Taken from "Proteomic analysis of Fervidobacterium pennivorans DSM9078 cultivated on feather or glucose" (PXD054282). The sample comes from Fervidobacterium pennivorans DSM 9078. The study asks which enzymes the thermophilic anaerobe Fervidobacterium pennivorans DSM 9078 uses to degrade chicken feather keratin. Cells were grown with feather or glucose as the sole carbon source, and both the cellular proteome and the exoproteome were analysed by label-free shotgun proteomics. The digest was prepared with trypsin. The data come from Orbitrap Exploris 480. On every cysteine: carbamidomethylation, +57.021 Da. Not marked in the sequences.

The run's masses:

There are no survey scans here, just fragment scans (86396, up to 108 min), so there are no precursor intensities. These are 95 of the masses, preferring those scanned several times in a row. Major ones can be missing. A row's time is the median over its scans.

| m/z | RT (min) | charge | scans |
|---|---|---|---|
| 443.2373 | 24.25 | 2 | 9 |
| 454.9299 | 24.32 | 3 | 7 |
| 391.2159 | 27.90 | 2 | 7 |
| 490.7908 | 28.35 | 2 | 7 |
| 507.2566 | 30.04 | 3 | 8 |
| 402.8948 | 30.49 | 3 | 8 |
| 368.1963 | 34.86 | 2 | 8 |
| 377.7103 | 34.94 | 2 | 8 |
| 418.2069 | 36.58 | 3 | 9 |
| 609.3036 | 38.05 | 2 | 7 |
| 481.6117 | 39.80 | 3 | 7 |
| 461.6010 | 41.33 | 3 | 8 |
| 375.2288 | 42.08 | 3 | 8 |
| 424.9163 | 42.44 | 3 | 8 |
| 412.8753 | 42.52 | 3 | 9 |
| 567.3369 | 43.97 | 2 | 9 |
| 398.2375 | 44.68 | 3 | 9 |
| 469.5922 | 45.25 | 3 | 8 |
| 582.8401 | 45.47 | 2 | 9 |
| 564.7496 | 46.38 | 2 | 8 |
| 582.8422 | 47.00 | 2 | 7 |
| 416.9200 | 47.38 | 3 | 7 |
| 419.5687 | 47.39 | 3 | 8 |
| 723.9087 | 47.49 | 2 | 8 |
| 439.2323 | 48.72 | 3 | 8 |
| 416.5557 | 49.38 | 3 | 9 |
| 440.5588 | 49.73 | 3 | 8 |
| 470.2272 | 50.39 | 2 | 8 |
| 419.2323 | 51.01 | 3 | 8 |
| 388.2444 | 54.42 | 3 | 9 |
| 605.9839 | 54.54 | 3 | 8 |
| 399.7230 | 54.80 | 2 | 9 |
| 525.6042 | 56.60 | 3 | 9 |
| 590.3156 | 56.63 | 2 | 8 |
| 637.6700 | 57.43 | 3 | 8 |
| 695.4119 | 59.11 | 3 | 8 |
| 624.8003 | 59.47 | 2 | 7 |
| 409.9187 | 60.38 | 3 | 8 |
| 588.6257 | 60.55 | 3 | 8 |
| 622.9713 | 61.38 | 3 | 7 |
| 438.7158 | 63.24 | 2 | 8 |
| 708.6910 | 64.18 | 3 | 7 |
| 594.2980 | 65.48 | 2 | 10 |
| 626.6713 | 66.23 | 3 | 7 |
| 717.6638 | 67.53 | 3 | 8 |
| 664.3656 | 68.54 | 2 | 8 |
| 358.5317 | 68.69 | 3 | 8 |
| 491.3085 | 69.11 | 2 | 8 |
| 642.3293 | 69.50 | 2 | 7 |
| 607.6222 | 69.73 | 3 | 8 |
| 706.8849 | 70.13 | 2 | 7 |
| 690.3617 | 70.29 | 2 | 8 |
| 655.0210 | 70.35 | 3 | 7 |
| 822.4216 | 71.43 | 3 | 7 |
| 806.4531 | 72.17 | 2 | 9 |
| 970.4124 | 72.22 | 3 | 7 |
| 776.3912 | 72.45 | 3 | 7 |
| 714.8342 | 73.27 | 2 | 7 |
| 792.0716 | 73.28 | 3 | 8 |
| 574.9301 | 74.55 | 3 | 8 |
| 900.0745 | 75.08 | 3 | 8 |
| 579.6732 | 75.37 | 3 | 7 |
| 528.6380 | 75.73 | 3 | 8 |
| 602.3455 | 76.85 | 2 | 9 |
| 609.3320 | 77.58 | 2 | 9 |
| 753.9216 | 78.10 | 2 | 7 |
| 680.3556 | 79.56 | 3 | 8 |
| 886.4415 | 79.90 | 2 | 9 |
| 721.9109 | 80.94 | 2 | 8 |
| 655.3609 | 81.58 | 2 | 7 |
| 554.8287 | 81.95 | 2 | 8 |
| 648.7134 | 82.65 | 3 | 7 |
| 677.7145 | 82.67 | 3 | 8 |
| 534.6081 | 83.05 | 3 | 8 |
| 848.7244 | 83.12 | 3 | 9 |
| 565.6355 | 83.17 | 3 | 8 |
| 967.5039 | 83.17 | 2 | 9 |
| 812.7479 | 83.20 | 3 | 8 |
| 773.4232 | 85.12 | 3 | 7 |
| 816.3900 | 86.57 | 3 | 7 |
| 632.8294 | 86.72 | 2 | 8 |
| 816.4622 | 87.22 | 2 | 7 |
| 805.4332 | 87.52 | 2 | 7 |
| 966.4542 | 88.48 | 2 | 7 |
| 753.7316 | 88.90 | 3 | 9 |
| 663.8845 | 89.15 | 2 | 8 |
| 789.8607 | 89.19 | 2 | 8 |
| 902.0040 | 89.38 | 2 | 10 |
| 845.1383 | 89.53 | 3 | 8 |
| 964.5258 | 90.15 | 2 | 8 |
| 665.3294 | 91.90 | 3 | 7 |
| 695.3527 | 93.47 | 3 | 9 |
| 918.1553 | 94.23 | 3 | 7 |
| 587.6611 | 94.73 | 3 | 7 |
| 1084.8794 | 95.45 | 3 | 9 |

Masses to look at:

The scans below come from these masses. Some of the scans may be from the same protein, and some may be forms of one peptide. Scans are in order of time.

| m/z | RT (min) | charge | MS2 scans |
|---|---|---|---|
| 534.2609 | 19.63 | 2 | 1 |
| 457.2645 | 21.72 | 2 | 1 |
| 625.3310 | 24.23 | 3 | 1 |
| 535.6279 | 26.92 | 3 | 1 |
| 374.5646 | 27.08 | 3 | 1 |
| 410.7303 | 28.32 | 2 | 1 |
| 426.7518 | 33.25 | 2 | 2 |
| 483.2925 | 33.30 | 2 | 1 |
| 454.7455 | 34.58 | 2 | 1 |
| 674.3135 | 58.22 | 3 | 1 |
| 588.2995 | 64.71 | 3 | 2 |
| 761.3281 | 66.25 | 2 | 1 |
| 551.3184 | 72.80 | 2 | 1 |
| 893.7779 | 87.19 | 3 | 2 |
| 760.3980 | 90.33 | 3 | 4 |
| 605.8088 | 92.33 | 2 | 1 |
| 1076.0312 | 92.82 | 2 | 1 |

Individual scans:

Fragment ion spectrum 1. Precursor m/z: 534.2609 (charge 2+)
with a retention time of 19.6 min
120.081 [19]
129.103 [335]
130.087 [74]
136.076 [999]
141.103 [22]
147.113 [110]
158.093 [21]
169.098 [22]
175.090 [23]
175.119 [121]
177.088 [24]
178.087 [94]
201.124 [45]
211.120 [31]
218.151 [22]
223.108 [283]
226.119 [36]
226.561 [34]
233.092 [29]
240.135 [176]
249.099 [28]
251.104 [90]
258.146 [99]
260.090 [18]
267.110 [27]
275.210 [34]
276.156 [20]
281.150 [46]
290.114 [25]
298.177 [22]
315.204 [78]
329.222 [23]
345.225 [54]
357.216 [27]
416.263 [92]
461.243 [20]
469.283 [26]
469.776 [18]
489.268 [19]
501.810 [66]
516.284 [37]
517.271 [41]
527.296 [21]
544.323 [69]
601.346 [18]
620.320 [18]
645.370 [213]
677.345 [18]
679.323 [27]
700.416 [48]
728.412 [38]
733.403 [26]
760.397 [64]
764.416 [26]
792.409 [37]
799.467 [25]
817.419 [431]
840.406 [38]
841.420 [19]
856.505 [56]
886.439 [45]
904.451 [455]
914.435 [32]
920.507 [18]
Fragment ions: imm. Y 136.08, y_1-NH3 158.09, y_1 175.12, a_2 223.11, b_2-H2O 233.09, b_2 251.10, internal-SGD 260.09, b_3-H2O 290.11, y_3 345.23, y_4 416.26, y_5-NH3 527.30, y_5 544.32, y_6 645.37, y_7 760.40, y_8 817.42, y_9-H2O 886.44, y_9 904.45
Best candidate: YSGDTQAGIR
Certainty: 99%
Also possible: none
Another precursor seems to contribute: ARYTGALCR (2+), giving b_6 620.32, y_6 677.35, b_7 733.40, y_7 840.41

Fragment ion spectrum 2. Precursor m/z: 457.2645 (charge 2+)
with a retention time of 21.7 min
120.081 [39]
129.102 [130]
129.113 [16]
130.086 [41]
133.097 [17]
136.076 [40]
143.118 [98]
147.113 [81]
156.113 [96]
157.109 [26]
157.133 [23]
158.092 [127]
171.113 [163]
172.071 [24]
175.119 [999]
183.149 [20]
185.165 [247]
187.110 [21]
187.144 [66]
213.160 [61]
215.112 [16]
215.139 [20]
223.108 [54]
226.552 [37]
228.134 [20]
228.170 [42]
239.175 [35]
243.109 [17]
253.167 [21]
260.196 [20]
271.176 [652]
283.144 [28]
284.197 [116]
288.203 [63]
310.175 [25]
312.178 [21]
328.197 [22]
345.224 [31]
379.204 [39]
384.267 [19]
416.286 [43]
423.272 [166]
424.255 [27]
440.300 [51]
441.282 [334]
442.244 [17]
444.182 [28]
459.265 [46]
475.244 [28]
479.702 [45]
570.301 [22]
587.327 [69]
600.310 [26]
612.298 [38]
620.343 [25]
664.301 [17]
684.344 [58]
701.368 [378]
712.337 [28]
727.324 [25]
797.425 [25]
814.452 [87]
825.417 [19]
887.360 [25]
Fragment ions: imm. R 129.11, internal-GI-CO 143.12, y_1-H2O 157.11, y_1-NH3 158.09, internal-GI 171.11, internal-NG 172.07, y_1 175.12, a_2 185.17, b_2 213.16, internal-NQ-CO 215.11, internal-LN 228.13, internal-NQ 243.11, y_2-NH3 271.18, y_2 288.20, b_3-NH3 310.18, y_3-NH3 328.20, y_3 345.22, y_4-NH3 442.24, y_4 459.27, y_5-NH3 570.30, y_5 587.33, y_6-NH3 684.34, y_6 701.37, y_7-NH3 797.43, y_7 814.45
Best candidate: VLNQNGIR
Certainty: 99%
Also possible: none

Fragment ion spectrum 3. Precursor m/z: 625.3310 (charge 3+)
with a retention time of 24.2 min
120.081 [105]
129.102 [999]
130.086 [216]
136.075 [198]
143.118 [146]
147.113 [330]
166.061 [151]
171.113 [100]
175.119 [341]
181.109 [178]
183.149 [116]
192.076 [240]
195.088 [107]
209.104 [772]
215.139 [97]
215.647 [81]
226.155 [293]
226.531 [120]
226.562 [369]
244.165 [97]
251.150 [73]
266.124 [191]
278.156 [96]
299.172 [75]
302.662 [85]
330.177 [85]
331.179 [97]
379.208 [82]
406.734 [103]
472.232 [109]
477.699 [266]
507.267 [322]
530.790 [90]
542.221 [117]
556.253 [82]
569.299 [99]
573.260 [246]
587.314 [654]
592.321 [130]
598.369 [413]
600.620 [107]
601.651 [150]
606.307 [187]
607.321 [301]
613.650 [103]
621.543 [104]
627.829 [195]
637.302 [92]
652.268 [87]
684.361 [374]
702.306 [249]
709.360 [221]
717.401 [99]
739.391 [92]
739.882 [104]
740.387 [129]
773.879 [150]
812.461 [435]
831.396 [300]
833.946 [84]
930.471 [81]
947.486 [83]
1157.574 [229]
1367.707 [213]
Fragment ions: y_1-H2O 129.10, y_1-NH3 130.09, y_1 147.11, a_2 181.11, b_2 209.10, b_3 266.12, internal-GLQ 299.17, b_6²⁺ 302.66, b_4 379.21, y_9²⁺ 406.73, b_5 507.27, y_7-H2O 569.30, y_7 587.31, y_18³⁺ 601.65, y_14²⁺ 684.36, b_7 717.40, y_15-H2O²⁺ 739.39, y_15-NH3²⁺ 739.88, y_15-NH3²⁺ M+1 740.39, y_9 812.46, y_12 1157.57, y_14 1367.71
Best candidate: AHGLQPLSEEPKPGAGGTK
Certainty: 99%
Also possible: none

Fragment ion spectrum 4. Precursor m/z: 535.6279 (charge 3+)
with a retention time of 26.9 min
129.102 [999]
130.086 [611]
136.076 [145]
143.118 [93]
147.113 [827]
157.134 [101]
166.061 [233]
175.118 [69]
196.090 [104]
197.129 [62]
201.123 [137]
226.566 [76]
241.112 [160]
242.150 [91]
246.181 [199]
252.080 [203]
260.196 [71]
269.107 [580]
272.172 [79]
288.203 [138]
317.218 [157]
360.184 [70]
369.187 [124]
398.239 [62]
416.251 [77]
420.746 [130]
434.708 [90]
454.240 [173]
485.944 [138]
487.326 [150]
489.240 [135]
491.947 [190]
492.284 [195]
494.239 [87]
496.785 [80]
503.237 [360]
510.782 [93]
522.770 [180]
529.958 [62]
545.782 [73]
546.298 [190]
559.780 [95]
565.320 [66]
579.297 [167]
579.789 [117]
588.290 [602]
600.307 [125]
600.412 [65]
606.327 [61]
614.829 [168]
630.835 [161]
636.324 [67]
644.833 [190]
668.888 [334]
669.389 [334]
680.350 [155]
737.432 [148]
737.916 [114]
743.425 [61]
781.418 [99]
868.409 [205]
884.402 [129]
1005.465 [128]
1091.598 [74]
Fragment ions: y_1-H2O 129.10, y_1-NH3 130.09, y_1 147.11, a_2 241.11, internal-GIA 242.15, y_2 246.18, b_2 269.11, y_3 317.22, b_7²⁺ 434.71, y_5 487.33, y_13³⁺ 491.95, y_13³⁺ M+1 492.28, b_8²⁺ 503.24, precursor-NH3³⁺ 529.96, b_9²⁺ 559.78, b_10²⁺ 588.29, y_6 600.41, b_11-NH3²⁺ 636.32, b_11²⁺ 644.83, y_12²⁺ 668.89, y_12²⁺ M+1 669.39, b_12²⁺ 680.35, b_7 868.41, b_8 1005.47
Best candidate: MHTNRIDHIGIAVK
Certainty: 99%
Also possible: none

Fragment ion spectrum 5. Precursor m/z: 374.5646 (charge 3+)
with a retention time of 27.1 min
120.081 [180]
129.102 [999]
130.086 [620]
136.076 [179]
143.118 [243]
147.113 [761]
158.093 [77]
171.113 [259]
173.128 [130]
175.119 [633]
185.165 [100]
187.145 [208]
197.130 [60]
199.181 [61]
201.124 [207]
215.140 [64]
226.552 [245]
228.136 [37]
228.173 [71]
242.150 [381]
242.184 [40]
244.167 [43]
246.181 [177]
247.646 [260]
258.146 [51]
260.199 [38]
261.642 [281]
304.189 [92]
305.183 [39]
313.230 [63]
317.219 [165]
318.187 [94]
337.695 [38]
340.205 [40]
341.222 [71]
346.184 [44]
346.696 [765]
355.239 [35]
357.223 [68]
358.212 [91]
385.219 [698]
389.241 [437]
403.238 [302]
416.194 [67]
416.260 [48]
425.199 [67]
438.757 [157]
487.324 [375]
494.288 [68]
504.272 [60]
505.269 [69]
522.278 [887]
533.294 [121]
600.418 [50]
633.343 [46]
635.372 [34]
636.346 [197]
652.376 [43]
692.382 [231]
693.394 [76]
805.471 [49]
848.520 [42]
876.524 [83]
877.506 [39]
Against scan 4, this peptide measures about 483.19 Da lighter. The peaks in common include scan 4's y_1, y_2, y_3, y_5 and y_6. Shifted by that mass, divided by the ion's charge: that scan's b_7 to 385.22 (b_3 here), b_8 to 522.28 (b_4 here), b_8²⁺ to 261.64 (b_4²⁺ here), b_9²⁺ to 318.19 (b_5²⁺ here), b_10²⁺ to 346.70 (b_6²⁺ here).
Fragment ions: y_1-H2O 129.10, y_1-NH3 130.09, internal-IG-CO 143.12, y_1 147.11, internal-IG 171.11, internal-GIA 242.15, y_5²⁺ 244.17, y_2 246.18, b_4²⁺ 261.64, y_3 317.22, b_5²⁺ 318.19, b_6-H2O²⁺ 337.70, b_6²⁺ 346.70, a_3 357.22, b_3 385.22, b_7²⁺ 403.24, b_8²⁺ 438.76, y_5 487.32, a_4 494.29, b_4-H2O 504.27, b_4 522.28, y_6 600.42, b_5 635.37, b_6 692.38, b_7 805.47
Best candidate: RIDHIGIAVK
Certainty: 99%
Also possible: none

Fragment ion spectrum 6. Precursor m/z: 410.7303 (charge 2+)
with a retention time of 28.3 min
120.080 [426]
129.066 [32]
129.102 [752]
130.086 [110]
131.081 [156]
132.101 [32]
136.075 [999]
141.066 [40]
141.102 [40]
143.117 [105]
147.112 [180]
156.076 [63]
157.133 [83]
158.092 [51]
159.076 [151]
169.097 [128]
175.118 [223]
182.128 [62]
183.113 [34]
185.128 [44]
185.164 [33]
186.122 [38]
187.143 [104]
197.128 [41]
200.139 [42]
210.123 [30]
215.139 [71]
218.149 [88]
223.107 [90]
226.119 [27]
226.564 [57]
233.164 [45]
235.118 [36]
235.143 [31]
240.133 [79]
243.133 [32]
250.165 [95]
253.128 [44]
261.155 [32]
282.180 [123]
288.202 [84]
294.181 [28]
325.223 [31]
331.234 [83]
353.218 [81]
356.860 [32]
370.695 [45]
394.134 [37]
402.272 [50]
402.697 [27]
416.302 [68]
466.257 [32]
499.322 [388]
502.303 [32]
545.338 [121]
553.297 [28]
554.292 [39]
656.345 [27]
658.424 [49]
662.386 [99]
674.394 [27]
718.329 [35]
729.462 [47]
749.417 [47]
Fragment ions: y_1-H2O 129.10, y_1-NH3 130.09, a_2 131.08, imm. Y 136.08, b_2-H2O 141.07, y_1 147.11, b_2 159.08, y_2-H2O 200.14, y_2 218.15, y_5²⁺ 250.17, internal-PAL 282.18, y_3 331.23, internal-PALA 353.22, y_4 402.27, y_5 499.32, y_6 662.39, y_7 749.42
Best candidate: ASYPALAK
Certainty: 99%
Also possible: none

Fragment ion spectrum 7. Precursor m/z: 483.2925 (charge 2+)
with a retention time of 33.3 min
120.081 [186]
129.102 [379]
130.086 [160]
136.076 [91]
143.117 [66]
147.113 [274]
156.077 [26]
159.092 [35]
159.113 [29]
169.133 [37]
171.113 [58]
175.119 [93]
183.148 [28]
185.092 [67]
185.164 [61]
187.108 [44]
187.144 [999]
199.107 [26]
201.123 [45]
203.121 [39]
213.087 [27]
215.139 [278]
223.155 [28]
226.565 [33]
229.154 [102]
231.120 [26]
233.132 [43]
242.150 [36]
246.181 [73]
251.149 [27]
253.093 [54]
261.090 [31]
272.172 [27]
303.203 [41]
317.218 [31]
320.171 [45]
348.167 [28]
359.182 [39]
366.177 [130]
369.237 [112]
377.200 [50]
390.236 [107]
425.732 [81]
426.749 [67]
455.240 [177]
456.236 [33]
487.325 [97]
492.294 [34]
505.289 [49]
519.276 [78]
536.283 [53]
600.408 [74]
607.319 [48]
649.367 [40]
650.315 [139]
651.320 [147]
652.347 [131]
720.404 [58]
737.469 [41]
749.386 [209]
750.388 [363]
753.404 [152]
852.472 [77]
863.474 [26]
Relative to scan 5, the neutral mass is about 156.10 Da lighter. The peaks in common include that scan's y_1, y_2, y_3, y_5 and y_6. Shifted by that mass: scan 5's b_4 to 366.18 (b_3 here), b_6 to 536.28 (b_5 here), b_7 to 649.37 (b_6 here).
Fragment ions: y_1-H2O 129.10, y_1-NH3 130.09, y_1 147.11, a_2 201.12, y_2-NH3 229.15, internal-GIA 242.15, y_2 246.18, y_3 317.22, b_3-H2O 348.17, b_3 366.18, y_7²⁺ 369.24, y_8²⁺ 426.75, y_5 487.33, b_5 536.28, y_6 600.41, b_6 649.37, b_7 720.40, y_7 737.47
Best candidate: IDHIGIAVK
Certainty: 99%
Also possible: none
Another precursor seems to contribute: TLVMESGVK (2+), giving b_2 215.14, y_3 303.20, y_4 390.24, y_5 519.28, y_6 650.32, y_7 749.39

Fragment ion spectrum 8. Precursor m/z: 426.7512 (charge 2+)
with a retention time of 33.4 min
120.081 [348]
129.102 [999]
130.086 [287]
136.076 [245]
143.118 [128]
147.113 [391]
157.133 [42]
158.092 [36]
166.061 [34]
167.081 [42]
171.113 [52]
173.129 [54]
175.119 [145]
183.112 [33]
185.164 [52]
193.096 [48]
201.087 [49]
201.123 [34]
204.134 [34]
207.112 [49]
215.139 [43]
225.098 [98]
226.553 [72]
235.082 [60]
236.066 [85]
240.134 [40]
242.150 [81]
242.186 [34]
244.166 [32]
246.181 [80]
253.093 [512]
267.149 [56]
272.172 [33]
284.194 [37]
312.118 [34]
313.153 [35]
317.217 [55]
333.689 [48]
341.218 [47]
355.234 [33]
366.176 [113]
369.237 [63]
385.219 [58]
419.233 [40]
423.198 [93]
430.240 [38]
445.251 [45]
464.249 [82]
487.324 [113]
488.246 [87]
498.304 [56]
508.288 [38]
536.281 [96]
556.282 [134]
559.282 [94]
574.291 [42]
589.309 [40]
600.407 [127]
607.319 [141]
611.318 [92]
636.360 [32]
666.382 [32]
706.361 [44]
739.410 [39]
Compared with scan 7, the neutral mass is about 113.08 Da lighter. The peaks in common include that scan's y_1, y_2, y_3, y_5, y_6 and y_7²⁺. Shifted by that mass: that scan's b_3 to 253.09 (b_2 here), b_5 to 423.20 (b_4 here), b_6 to 536.28 (b_5 here), b_7 to 607.32 (b_6 here).
Fragment ions: y_1-H2O 129.10, y_1-NH3 130.09, y_1 147.11, a_2 225.10, b_2-H2O 235.08, internal-GIA 242.15, y_5²⁺ 244.17, y_2 246.18, b_2 253.09, internal-IGI 284.19, y_3 317.22, internal-GIAV 341.22, internal-IGIA 355.23, b_3 366.18, y_7²⁺ 369.24, b_4 423.20, y_5 487.32, a_5 508.29, b_5 536.28, b_6-H2O 589.31, y_6 600.41, b_6 607.32
Best candidate: DHIGIAVK
Certainty: 99%
Also possible: none

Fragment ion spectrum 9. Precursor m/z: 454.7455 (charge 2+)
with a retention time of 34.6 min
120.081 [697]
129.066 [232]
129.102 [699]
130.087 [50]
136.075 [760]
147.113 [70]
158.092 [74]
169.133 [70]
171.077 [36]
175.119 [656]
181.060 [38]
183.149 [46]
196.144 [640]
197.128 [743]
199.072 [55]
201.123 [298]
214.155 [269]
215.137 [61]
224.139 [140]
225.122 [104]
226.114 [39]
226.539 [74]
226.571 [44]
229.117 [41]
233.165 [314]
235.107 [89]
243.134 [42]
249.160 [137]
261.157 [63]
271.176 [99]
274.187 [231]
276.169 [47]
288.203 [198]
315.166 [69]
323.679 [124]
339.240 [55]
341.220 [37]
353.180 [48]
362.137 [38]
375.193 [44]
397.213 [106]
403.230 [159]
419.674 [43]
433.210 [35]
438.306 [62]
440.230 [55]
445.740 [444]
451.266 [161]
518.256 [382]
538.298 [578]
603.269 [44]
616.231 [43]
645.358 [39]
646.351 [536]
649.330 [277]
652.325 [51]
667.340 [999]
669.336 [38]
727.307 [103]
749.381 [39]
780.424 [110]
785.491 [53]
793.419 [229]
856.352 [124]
Fragment ions: imm. Y 136.08, y_1-NH3 158.09, y_1 175.12, a_2 214.16, internal-IE-CO 215.14, b_2-H2O 224.14, b_2-NH3 225.12, internal-IE 243.13, y_2-NH3 271.18, y_2 288.20, b_3-H2O 353.18, precursor-H2O²⁺ 445.74, y_3 451.27, y_4 538.30, y_5-H2O 649.33, y_5 667.34, y_6 780.42
Best candidate: QIESYIR
Certainty: 99%
Also possible: none

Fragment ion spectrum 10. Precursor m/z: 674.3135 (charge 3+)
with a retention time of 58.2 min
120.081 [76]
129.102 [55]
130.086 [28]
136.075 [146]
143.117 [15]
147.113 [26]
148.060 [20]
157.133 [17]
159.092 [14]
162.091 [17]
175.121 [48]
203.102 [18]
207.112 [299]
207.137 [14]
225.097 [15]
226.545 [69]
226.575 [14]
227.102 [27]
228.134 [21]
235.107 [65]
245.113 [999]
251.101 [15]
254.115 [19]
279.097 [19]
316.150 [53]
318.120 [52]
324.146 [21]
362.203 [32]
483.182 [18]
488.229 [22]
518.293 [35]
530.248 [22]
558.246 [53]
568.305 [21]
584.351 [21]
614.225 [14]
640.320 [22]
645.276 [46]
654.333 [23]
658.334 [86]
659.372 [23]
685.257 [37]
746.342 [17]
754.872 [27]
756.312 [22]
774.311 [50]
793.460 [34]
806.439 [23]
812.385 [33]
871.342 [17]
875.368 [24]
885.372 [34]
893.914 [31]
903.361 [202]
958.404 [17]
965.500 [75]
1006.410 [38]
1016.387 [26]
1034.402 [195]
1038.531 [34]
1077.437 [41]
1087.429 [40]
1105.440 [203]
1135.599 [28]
Fragment ions: imm. F 120.08, y_1-H2O 129.10, y_1-NH3 130.09, imm. Y 136.08, y_1 147.11, a_2 207.11, internal-GIG 228.13, b_2 235.11, y_3 362.20, y_5 518.29, y_11²⁺ 568.31, y_13²⁺ 654.33, y_15²⁺ 754.87, y_7 793.46, y_16²⁺ 812.39, y_17²⁺ 893.91, y_9 965.50, y_11 1135.60
Best candidate: SFYDSNGDGIGDFKGVSQK
Certainty: 99%
Also possible: none

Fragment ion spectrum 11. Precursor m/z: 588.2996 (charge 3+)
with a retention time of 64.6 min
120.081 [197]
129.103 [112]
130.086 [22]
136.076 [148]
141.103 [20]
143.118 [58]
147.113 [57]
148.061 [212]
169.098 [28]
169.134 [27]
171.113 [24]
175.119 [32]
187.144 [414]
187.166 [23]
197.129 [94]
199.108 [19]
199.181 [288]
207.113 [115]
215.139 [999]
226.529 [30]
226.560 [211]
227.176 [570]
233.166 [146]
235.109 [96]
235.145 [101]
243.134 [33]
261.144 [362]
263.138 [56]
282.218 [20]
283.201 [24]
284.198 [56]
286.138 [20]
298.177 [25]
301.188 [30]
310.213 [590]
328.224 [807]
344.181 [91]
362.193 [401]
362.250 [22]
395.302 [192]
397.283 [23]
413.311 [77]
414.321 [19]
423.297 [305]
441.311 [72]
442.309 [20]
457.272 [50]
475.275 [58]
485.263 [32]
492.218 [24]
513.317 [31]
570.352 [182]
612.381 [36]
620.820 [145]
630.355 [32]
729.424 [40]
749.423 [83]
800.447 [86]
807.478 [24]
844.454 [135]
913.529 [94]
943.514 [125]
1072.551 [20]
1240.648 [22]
Fragment ions: imm. F 120.08, y_1-H2O 129.10, y_1-NH3 130.09, imm. Y 136.08, y_1 147.11, a_2 233.17, y_11²⁺ 620.82, y_6 749.42, y_8 943.51, y_9 1072.55, y_11 1240.65
Best candidate: IFFDPAEGHPQITYK
Certainty: 90%
Also possible: none

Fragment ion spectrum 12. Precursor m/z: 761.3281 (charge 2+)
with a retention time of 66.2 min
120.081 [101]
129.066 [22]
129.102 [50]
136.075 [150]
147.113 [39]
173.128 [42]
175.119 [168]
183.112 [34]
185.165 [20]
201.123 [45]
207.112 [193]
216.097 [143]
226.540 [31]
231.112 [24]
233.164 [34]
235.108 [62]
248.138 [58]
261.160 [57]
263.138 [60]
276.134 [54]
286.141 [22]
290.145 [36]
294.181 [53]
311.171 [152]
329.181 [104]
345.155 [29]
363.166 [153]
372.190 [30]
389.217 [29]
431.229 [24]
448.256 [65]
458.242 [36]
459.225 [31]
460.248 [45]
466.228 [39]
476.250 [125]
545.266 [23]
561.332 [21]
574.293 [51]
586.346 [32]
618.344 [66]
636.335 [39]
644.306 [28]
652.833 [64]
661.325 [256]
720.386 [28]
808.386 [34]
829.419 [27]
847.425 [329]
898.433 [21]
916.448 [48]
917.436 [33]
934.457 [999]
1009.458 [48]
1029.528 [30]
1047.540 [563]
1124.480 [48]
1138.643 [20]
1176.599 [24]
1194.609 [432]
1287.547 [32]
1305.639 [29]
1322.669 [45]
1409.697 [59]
Compared with scan 10, the neutral mass is about 499.28 Da lighter. Recurring here: that scan's b_2 and y_1. Moved by the same mass: scan 10's y_7 to 294.18 (y_2 here), y_9 to 466.23 (y_4 here), y_11 to 636.34 (y_6 here).
Fragment ions: imm. F 120.08, y_1-H2O 129.10, imm. Y 136.08, y_1 147.11, a_2 207.11, b_2 235.11, y_2 294.18, y_4 466.23, y_6 636.34, y_8 808.39, y_10 1009.46, y_11 1124.48, y_12 1287.55
Best candidate: SFYDSNGDGIGDFK
Certainty: 90%
Also possible: none
Another precursor seems to contribute: ISQFLSSVSNGIDR (2+), giving y_1 175.12, b_2 201.12, y_2 290.15, b_3 329.18, y_4 460.25, b_4 476.25, y_5 574.29, y_6 661.33, y_8 847.43, y_9 934.46, y_10 1047.54, y_11 1194.61, y_12 1322.67, y_13 1409.70

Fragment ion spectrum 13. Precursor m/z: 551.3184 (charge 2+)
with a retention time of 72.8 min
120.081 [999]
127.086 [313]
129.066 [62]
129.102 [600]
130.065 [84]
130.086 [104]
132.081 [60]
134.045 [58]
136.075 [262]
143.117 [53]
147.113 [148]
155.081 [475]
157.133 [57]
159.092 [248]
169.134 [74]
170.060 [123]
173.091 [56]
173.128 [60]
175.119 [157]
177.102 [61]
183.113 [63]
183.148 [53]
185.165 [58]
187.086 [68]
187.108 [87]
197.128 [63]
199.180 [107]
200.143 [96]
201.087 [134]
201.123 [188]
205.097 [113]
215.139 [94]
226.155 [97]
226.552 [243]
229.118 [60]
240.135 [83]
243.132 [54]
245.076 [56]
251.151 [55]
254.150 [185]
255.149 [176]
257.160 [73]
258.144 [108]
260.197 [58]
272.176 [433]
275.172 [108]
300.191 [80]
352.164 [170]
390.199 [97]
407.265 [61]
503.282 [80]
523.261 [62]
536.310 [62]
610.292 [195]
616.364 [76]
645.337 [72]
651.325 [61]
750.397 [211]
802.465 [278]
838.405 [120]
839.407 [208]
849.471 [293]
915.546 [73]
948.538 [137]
Fragment ions: y_1-H2O 129.10, y_1-NH3 130.09, y_1 147.11, imm. W 159.09, y_2-H2O 257.16, y_2-NH3 258.14, a_2 272.18, y_2 275.17, y_3 390.20, y_4 503.28, y_5 616.36, y_7 802.47, y_8 915.55
Best candidate: WISVLIDQK
Certainty: 99%
Also possible: none

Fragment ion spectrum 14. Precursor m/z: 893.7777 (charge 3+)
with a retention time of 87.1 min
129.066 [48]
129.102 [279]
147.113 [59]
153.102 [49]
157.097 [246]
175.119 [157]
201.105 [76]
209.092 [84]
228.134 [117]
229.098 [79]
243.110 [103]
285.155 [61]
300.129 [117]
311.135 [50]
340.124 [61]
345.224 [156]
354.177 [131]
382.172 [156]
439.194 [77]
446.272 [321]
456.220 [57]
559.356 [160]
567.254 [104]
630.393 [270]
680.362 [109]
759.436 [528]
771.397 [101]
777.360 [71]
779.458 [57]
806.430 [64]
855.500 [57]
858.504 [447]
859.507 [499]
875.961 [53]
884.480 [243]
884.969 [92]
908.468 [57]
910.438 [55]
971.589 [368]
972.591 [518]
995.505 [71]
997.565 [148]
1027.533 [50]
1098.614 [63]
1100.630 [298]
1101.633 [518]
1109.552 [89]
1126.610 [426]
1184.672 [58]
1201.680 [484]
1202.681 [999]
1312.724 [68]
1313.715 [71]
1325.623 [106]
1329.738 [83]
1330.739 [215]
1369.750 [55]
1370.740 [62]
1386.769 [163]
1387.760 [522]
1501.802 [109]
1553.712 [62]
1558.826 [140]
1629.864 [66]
Fragment ions: a_2 129.10, y_1 147.11, b_2 157.10, y_6 680.36, b_7 771.40, y_14²⁺ 777.36, b_8 884.48, y_8 908.47, y_9 995.51, b_9 997.57, a_10 1098.61, y_10 1109.55, b_10 1126.61, y_12 1325.62, y_14 1553.71
Best candidate: VGDTRIELLEPMSENSEVSGFLEK
Certainty: 90%
Also possible: none

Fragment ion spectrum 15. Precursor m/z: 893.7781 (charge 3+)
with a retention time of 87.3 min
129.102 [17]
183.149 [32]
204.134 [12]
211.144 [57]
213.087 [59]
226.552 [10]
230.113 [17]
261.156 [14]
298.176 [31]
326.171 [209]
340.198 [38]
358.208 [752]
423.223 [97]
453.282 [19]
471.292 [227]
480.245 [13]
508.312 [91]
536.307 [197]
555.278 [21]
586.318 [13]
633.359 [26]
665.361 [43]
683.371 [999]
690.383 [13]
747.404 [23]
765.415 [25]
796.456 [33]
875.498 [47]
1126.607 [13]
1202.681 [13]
Fragment ions: a_2 129.10, y_4 536.31, y_10²⁺ 555.28, b_10 1126.61
Best candidate: VGDTRIELLEPMSENSEVSGFLEK
Certainty: 60%
Also possible: none

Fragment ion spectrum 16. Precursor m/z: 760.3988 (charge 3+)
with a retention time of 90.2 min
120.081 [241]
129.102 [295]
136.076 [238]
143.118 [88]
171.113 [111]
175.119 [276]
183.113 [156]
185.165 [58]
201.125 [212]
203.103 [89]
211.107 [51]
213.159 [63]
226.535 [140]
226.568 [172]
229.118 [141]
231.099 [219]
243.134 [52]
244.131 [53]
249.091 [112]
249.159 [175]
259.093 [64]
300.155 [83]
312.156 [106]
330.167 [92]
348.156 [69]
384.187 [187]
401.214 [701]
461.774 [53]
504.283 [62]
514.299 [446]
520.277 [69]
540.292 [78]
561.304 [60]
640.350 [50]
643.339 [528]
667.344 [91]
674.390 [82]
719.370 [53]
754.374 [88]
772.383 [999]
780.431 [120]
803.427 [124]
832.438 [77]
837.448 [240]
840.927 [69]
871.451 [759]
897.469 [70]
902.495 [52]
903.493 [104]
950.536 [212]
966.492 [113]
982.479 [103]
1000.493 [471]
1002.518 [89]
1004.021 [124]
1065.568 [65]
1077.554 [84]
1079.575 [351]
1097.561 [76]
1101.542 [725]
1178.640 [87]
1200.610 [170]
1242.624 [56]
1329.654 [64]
Fragment ions: imm. F 120.08, imm. Y 136.08, internal-LG-CO 143.12, internal-LG 171.11, y_1 175.12, internal-VT-H2O 183.11, internal-VT 201.13, internal-TE-CO 203.10, internal-EV-H2O 211.11, internal-EV 229.12, internal-TE 231.10, internal-LE 243.13, internal-KD 244.13, a_2 249.16, internal-EE 259.09, internal-GLE 300.16, internal-EVT-H2O 312.16, internal-EVT 330.17, y_3-NH3 384.19, y_3 401.21, internal-KDFL 504.28, y_4 514.30, b_4 520.28, b_9²⁺ 540.29, b_11²⁺ 640.35, y_5 643.34, b_5 667.34, y_6-H2O 754.37, y_6 772.38, b_6 780.43, b_7 837.45, y_7 871.45, b_8 950.54, y_8-H2O 982.48, y_8 1000.49, b_9 1079.58, y_9 1101.54, b_10 1178.64, y_10 1200.61, y_11 1329.65
Best candidate: LYKDFLGLEVTEVEELPER
Certainty: 99%
Also possible: none

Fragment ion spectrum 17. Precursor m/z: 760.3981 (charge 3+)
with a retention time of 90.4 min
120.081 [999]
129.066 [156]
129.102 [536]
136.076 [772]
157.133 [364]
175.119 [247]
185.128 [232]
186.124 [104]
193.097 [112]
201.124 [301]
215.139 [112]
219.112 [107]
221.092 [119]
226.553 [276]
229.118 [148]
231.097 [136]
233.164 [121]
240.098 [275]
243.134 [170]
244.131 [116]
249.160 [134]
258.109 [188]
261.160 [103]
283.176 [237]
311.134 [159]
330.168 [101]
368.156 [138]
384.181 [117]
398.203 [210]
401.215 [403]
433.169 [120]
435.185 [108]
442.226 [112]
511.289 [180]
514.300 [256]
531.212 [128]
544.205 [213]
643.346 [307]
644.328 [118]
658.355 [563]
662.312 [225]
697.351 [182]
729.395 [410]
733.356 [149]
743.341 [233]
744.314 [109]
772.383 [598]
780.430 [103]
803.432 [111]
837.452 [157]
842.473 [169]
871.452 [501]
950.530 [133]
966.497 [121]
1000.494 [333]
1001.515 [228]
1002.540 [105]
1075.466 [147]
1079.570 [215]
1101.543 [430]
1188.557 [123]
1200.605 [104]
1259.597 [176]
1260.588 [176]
Same precursor as scan 16 and at about the same time. Recurring here: scan 16's y_3, y_4, y_5, y_6, y_7, y_8, y_9 and y_10.
Fragment ions: imm. F 120.08, imm. Y 136.08, y_1 175.12, a_2 249.16, internal-EVT 330.17, y_3 401.22, y_4 514.30, y_5 643.35, y_6 772.38, b_6 780.43, b_7 837.45, y_7 871.45, b_8 950.53, y_8 1000.49, b_9 1079.57, y_9 1101.54, y_10 1200.61
Best candidate: LYKDFLGLEVTEVEELPER
Certainty: 99%
Also possible: none

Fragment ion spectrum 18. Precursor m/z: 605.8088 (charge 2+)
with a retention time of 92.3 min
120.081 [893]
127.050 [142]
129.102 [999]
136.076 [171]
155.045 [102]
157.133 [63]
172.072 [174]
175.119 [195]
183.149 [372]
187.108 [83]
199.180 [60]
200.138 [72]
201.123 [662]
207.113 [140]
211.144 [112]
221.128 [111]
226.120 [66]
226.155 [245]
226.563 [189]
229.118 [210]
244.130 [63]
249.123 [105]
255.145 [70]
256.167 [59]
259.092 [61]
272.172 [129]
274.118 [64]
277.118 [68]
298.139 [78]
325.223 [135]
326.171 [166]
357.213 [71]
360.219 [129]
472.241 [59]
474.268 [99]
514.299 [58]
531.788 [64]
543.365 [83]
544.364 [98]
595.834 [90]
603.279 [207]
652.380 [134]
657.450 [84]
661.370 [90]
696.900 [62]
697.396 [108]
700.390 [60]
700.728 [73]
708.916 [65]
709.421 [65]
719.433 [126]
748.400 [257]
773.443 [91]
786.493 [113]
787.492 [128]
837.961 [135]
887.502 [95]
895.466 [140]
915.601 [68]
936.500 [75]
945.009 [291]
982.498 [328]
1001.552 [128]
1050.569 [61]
Fragment ions: imm. F 120.08, y_1 175.12, a_2 201.12, b_2 229.12, y_2-NH3 255.15, y_2 272.17, b_3-H2O 298.14, y_4 514.30, y_5 661.37, y_6 748.40, y_7 895.47, y_8 982.50
Best candidate: DISFSFELPR
Certainty: 99%
Also possible: none

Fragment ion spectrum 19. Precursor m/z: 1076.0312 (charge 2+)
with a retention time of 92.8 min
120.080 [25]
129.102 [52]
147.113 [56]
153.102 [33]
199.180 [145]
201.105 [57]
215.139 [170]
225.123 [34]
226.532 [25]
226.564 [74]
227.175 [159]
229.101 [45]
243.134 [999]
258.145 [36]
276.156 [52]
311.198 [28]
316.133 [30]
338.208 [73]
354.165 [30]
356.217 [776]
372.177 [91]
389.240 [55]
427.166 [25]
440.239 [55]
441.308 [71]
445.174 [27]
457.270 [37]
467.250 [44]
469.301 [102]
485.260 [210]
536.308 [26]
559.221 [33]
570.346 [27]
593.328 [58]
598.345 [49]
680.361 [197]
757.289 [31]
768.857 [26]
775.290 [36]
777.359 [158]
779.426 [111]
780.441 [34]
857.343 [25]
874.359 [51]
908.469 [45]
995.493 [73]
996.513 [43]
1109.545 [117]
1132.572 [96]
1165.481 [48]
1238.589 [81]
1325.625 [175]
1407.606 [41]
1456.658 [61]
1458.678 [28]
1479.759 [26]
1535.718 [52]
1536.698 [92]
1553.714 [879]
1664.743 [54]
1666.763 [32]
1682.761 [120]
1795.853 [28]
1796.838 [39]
Against scan 14, this peptide measures about 528.26 Da lighter. The peaks in common include scan 14's y_1, y_6, y_8, y_9, y_10, y_12, y_14 and y_14²⁺. Shifted by that mass: scan 14's b_7 to 243.13 (b_2 here), b_8 to 356.22 (b_3 here), b_9 to 469.30 (b_4 here), b_10 to 598.35 (b_5 here).
Fragment ions: imm. F 120.08, y_1-H2O 129.10, y_1 147.11, internal-LL-CO 199.18, internal-PM-CO 201.11, a_2 215.14, b_2-H2O 225.12, internal-LL 227.18, internal-PM 229.10, b_2 243.13, y_2-H2O 258.15, y_2 276.16, internal-PMS 316.13, b_3-H2O 338.21, b_3 356.22, y_3 389.24, a_4 441.31, internal-EPMS 445.17, b_4 469.30, internal-ELLE 485.26, y_4 536.31, internal-PMSEN 559.22, a_5 570.35, y_5 593.33, b_5 598.35, y_6 680.36, y_14²⁺ 777.36, y_7 779.43, y_8 908.47, y_9 995.49, y_10 1109.55, y_11 1238.59, y_12 1325.63, y_13 1456.66, y_14-H2O 1535.72, y_14-NH3 1536.70, y_14 1553.71, y_15-H2O 1664.74, y_15 1682.76, y_16 1795.85
Best candidate: IELLEPMSENSEVSGFLEK
Certainty: 99%
Also possible: none

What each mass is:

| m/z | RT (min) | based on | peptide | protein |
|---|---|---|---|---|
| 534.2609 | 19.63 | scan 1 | YSGDTQAGIR | Alpha-amylase (H9UDD3) |
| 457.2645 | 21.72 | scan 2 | VLNQNGIR | Alpha-amylase (H9UDD3) |
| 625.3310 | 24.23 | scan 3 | AHGLQPLSEEPKPGAGGTK | Methylmalonyl-CoA epimerase (H9UDU3) |
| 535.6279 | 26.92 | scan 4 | MHTNRIDHIGIAVK | Methylmalonyl-CoA epimerase (H9UDU3) |
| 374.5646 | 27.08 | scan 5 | RIDHIGIAVK | Methylmalonyl-CoA epimerase (H9UDU3) |
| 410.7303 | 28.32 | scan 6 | ASYPALAK | Alpha-amylase (H9UDD3) |
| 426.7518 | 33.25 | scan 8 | DHIGIAVK | Methylmalonyl-CoA epimerase (H9UDU3) |
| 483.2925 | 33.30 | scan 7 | IDHIGIAVK | Methylmalonyl-CoA epimerase (H9UDU3) |
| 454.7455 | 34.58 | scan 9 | QIESYIR | Alpha-amylase (H9UDD3) |
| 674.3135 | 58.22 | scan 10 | SFYDSNGDGIGDFKGVSQK | Alpha-amylase (H9UDD3) |
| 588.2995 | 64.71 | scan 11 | IFFDPAEGHPQITYK | Alpha-amylase (H9UDD3) |
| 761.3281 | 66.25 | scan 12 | SFYDSNGDGIGDFK | Alpha-amylase (H9UDD3) |
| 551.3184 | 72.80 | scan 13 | WISVLIDQK | Alpha-amylase (H9UDD3) |
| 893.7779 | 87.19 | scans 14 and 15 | VGDTRIELLEPMSENSEVSGFLEK | Methylmalonyl-CoA epimerase (H9UDU3) |
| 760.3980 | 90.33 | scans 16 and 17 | LYKDFLGLEVTEVEELPER | Methylmalonyl-CoA epimerase (H9UDU3) |
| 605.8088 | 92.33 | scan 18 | DISFSFELPR | Alpha-amylase (H9UDD3) |
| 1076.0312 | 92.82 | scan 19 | IELLEPMSENSEVSGFLEK | Methylmalonyl-CoA epimerase (H9UDU3) |

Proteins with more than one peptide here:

- Scans 1, 2, 6, 9, 10, 11, 12, 13 and 18: 9 peptides of Alpha-amylase (Ferpe_1457, H9UDD3). These scans cover residues 89-98, 243-257, 371-389, 439-446, 568-574, 653-671 and 781-788 of its 874 residues.
- Scans 3, 4, 5, 7, 8, 14, 16, 17 and 19: 8 peptides of Methylmalonyl-CoA epimerase (Ferpe_1627, H9UDU3). These scans cover residues 1-14, 22-40, 49-72 and 96-114 of its 135 residues. Scan 15 may belong here too.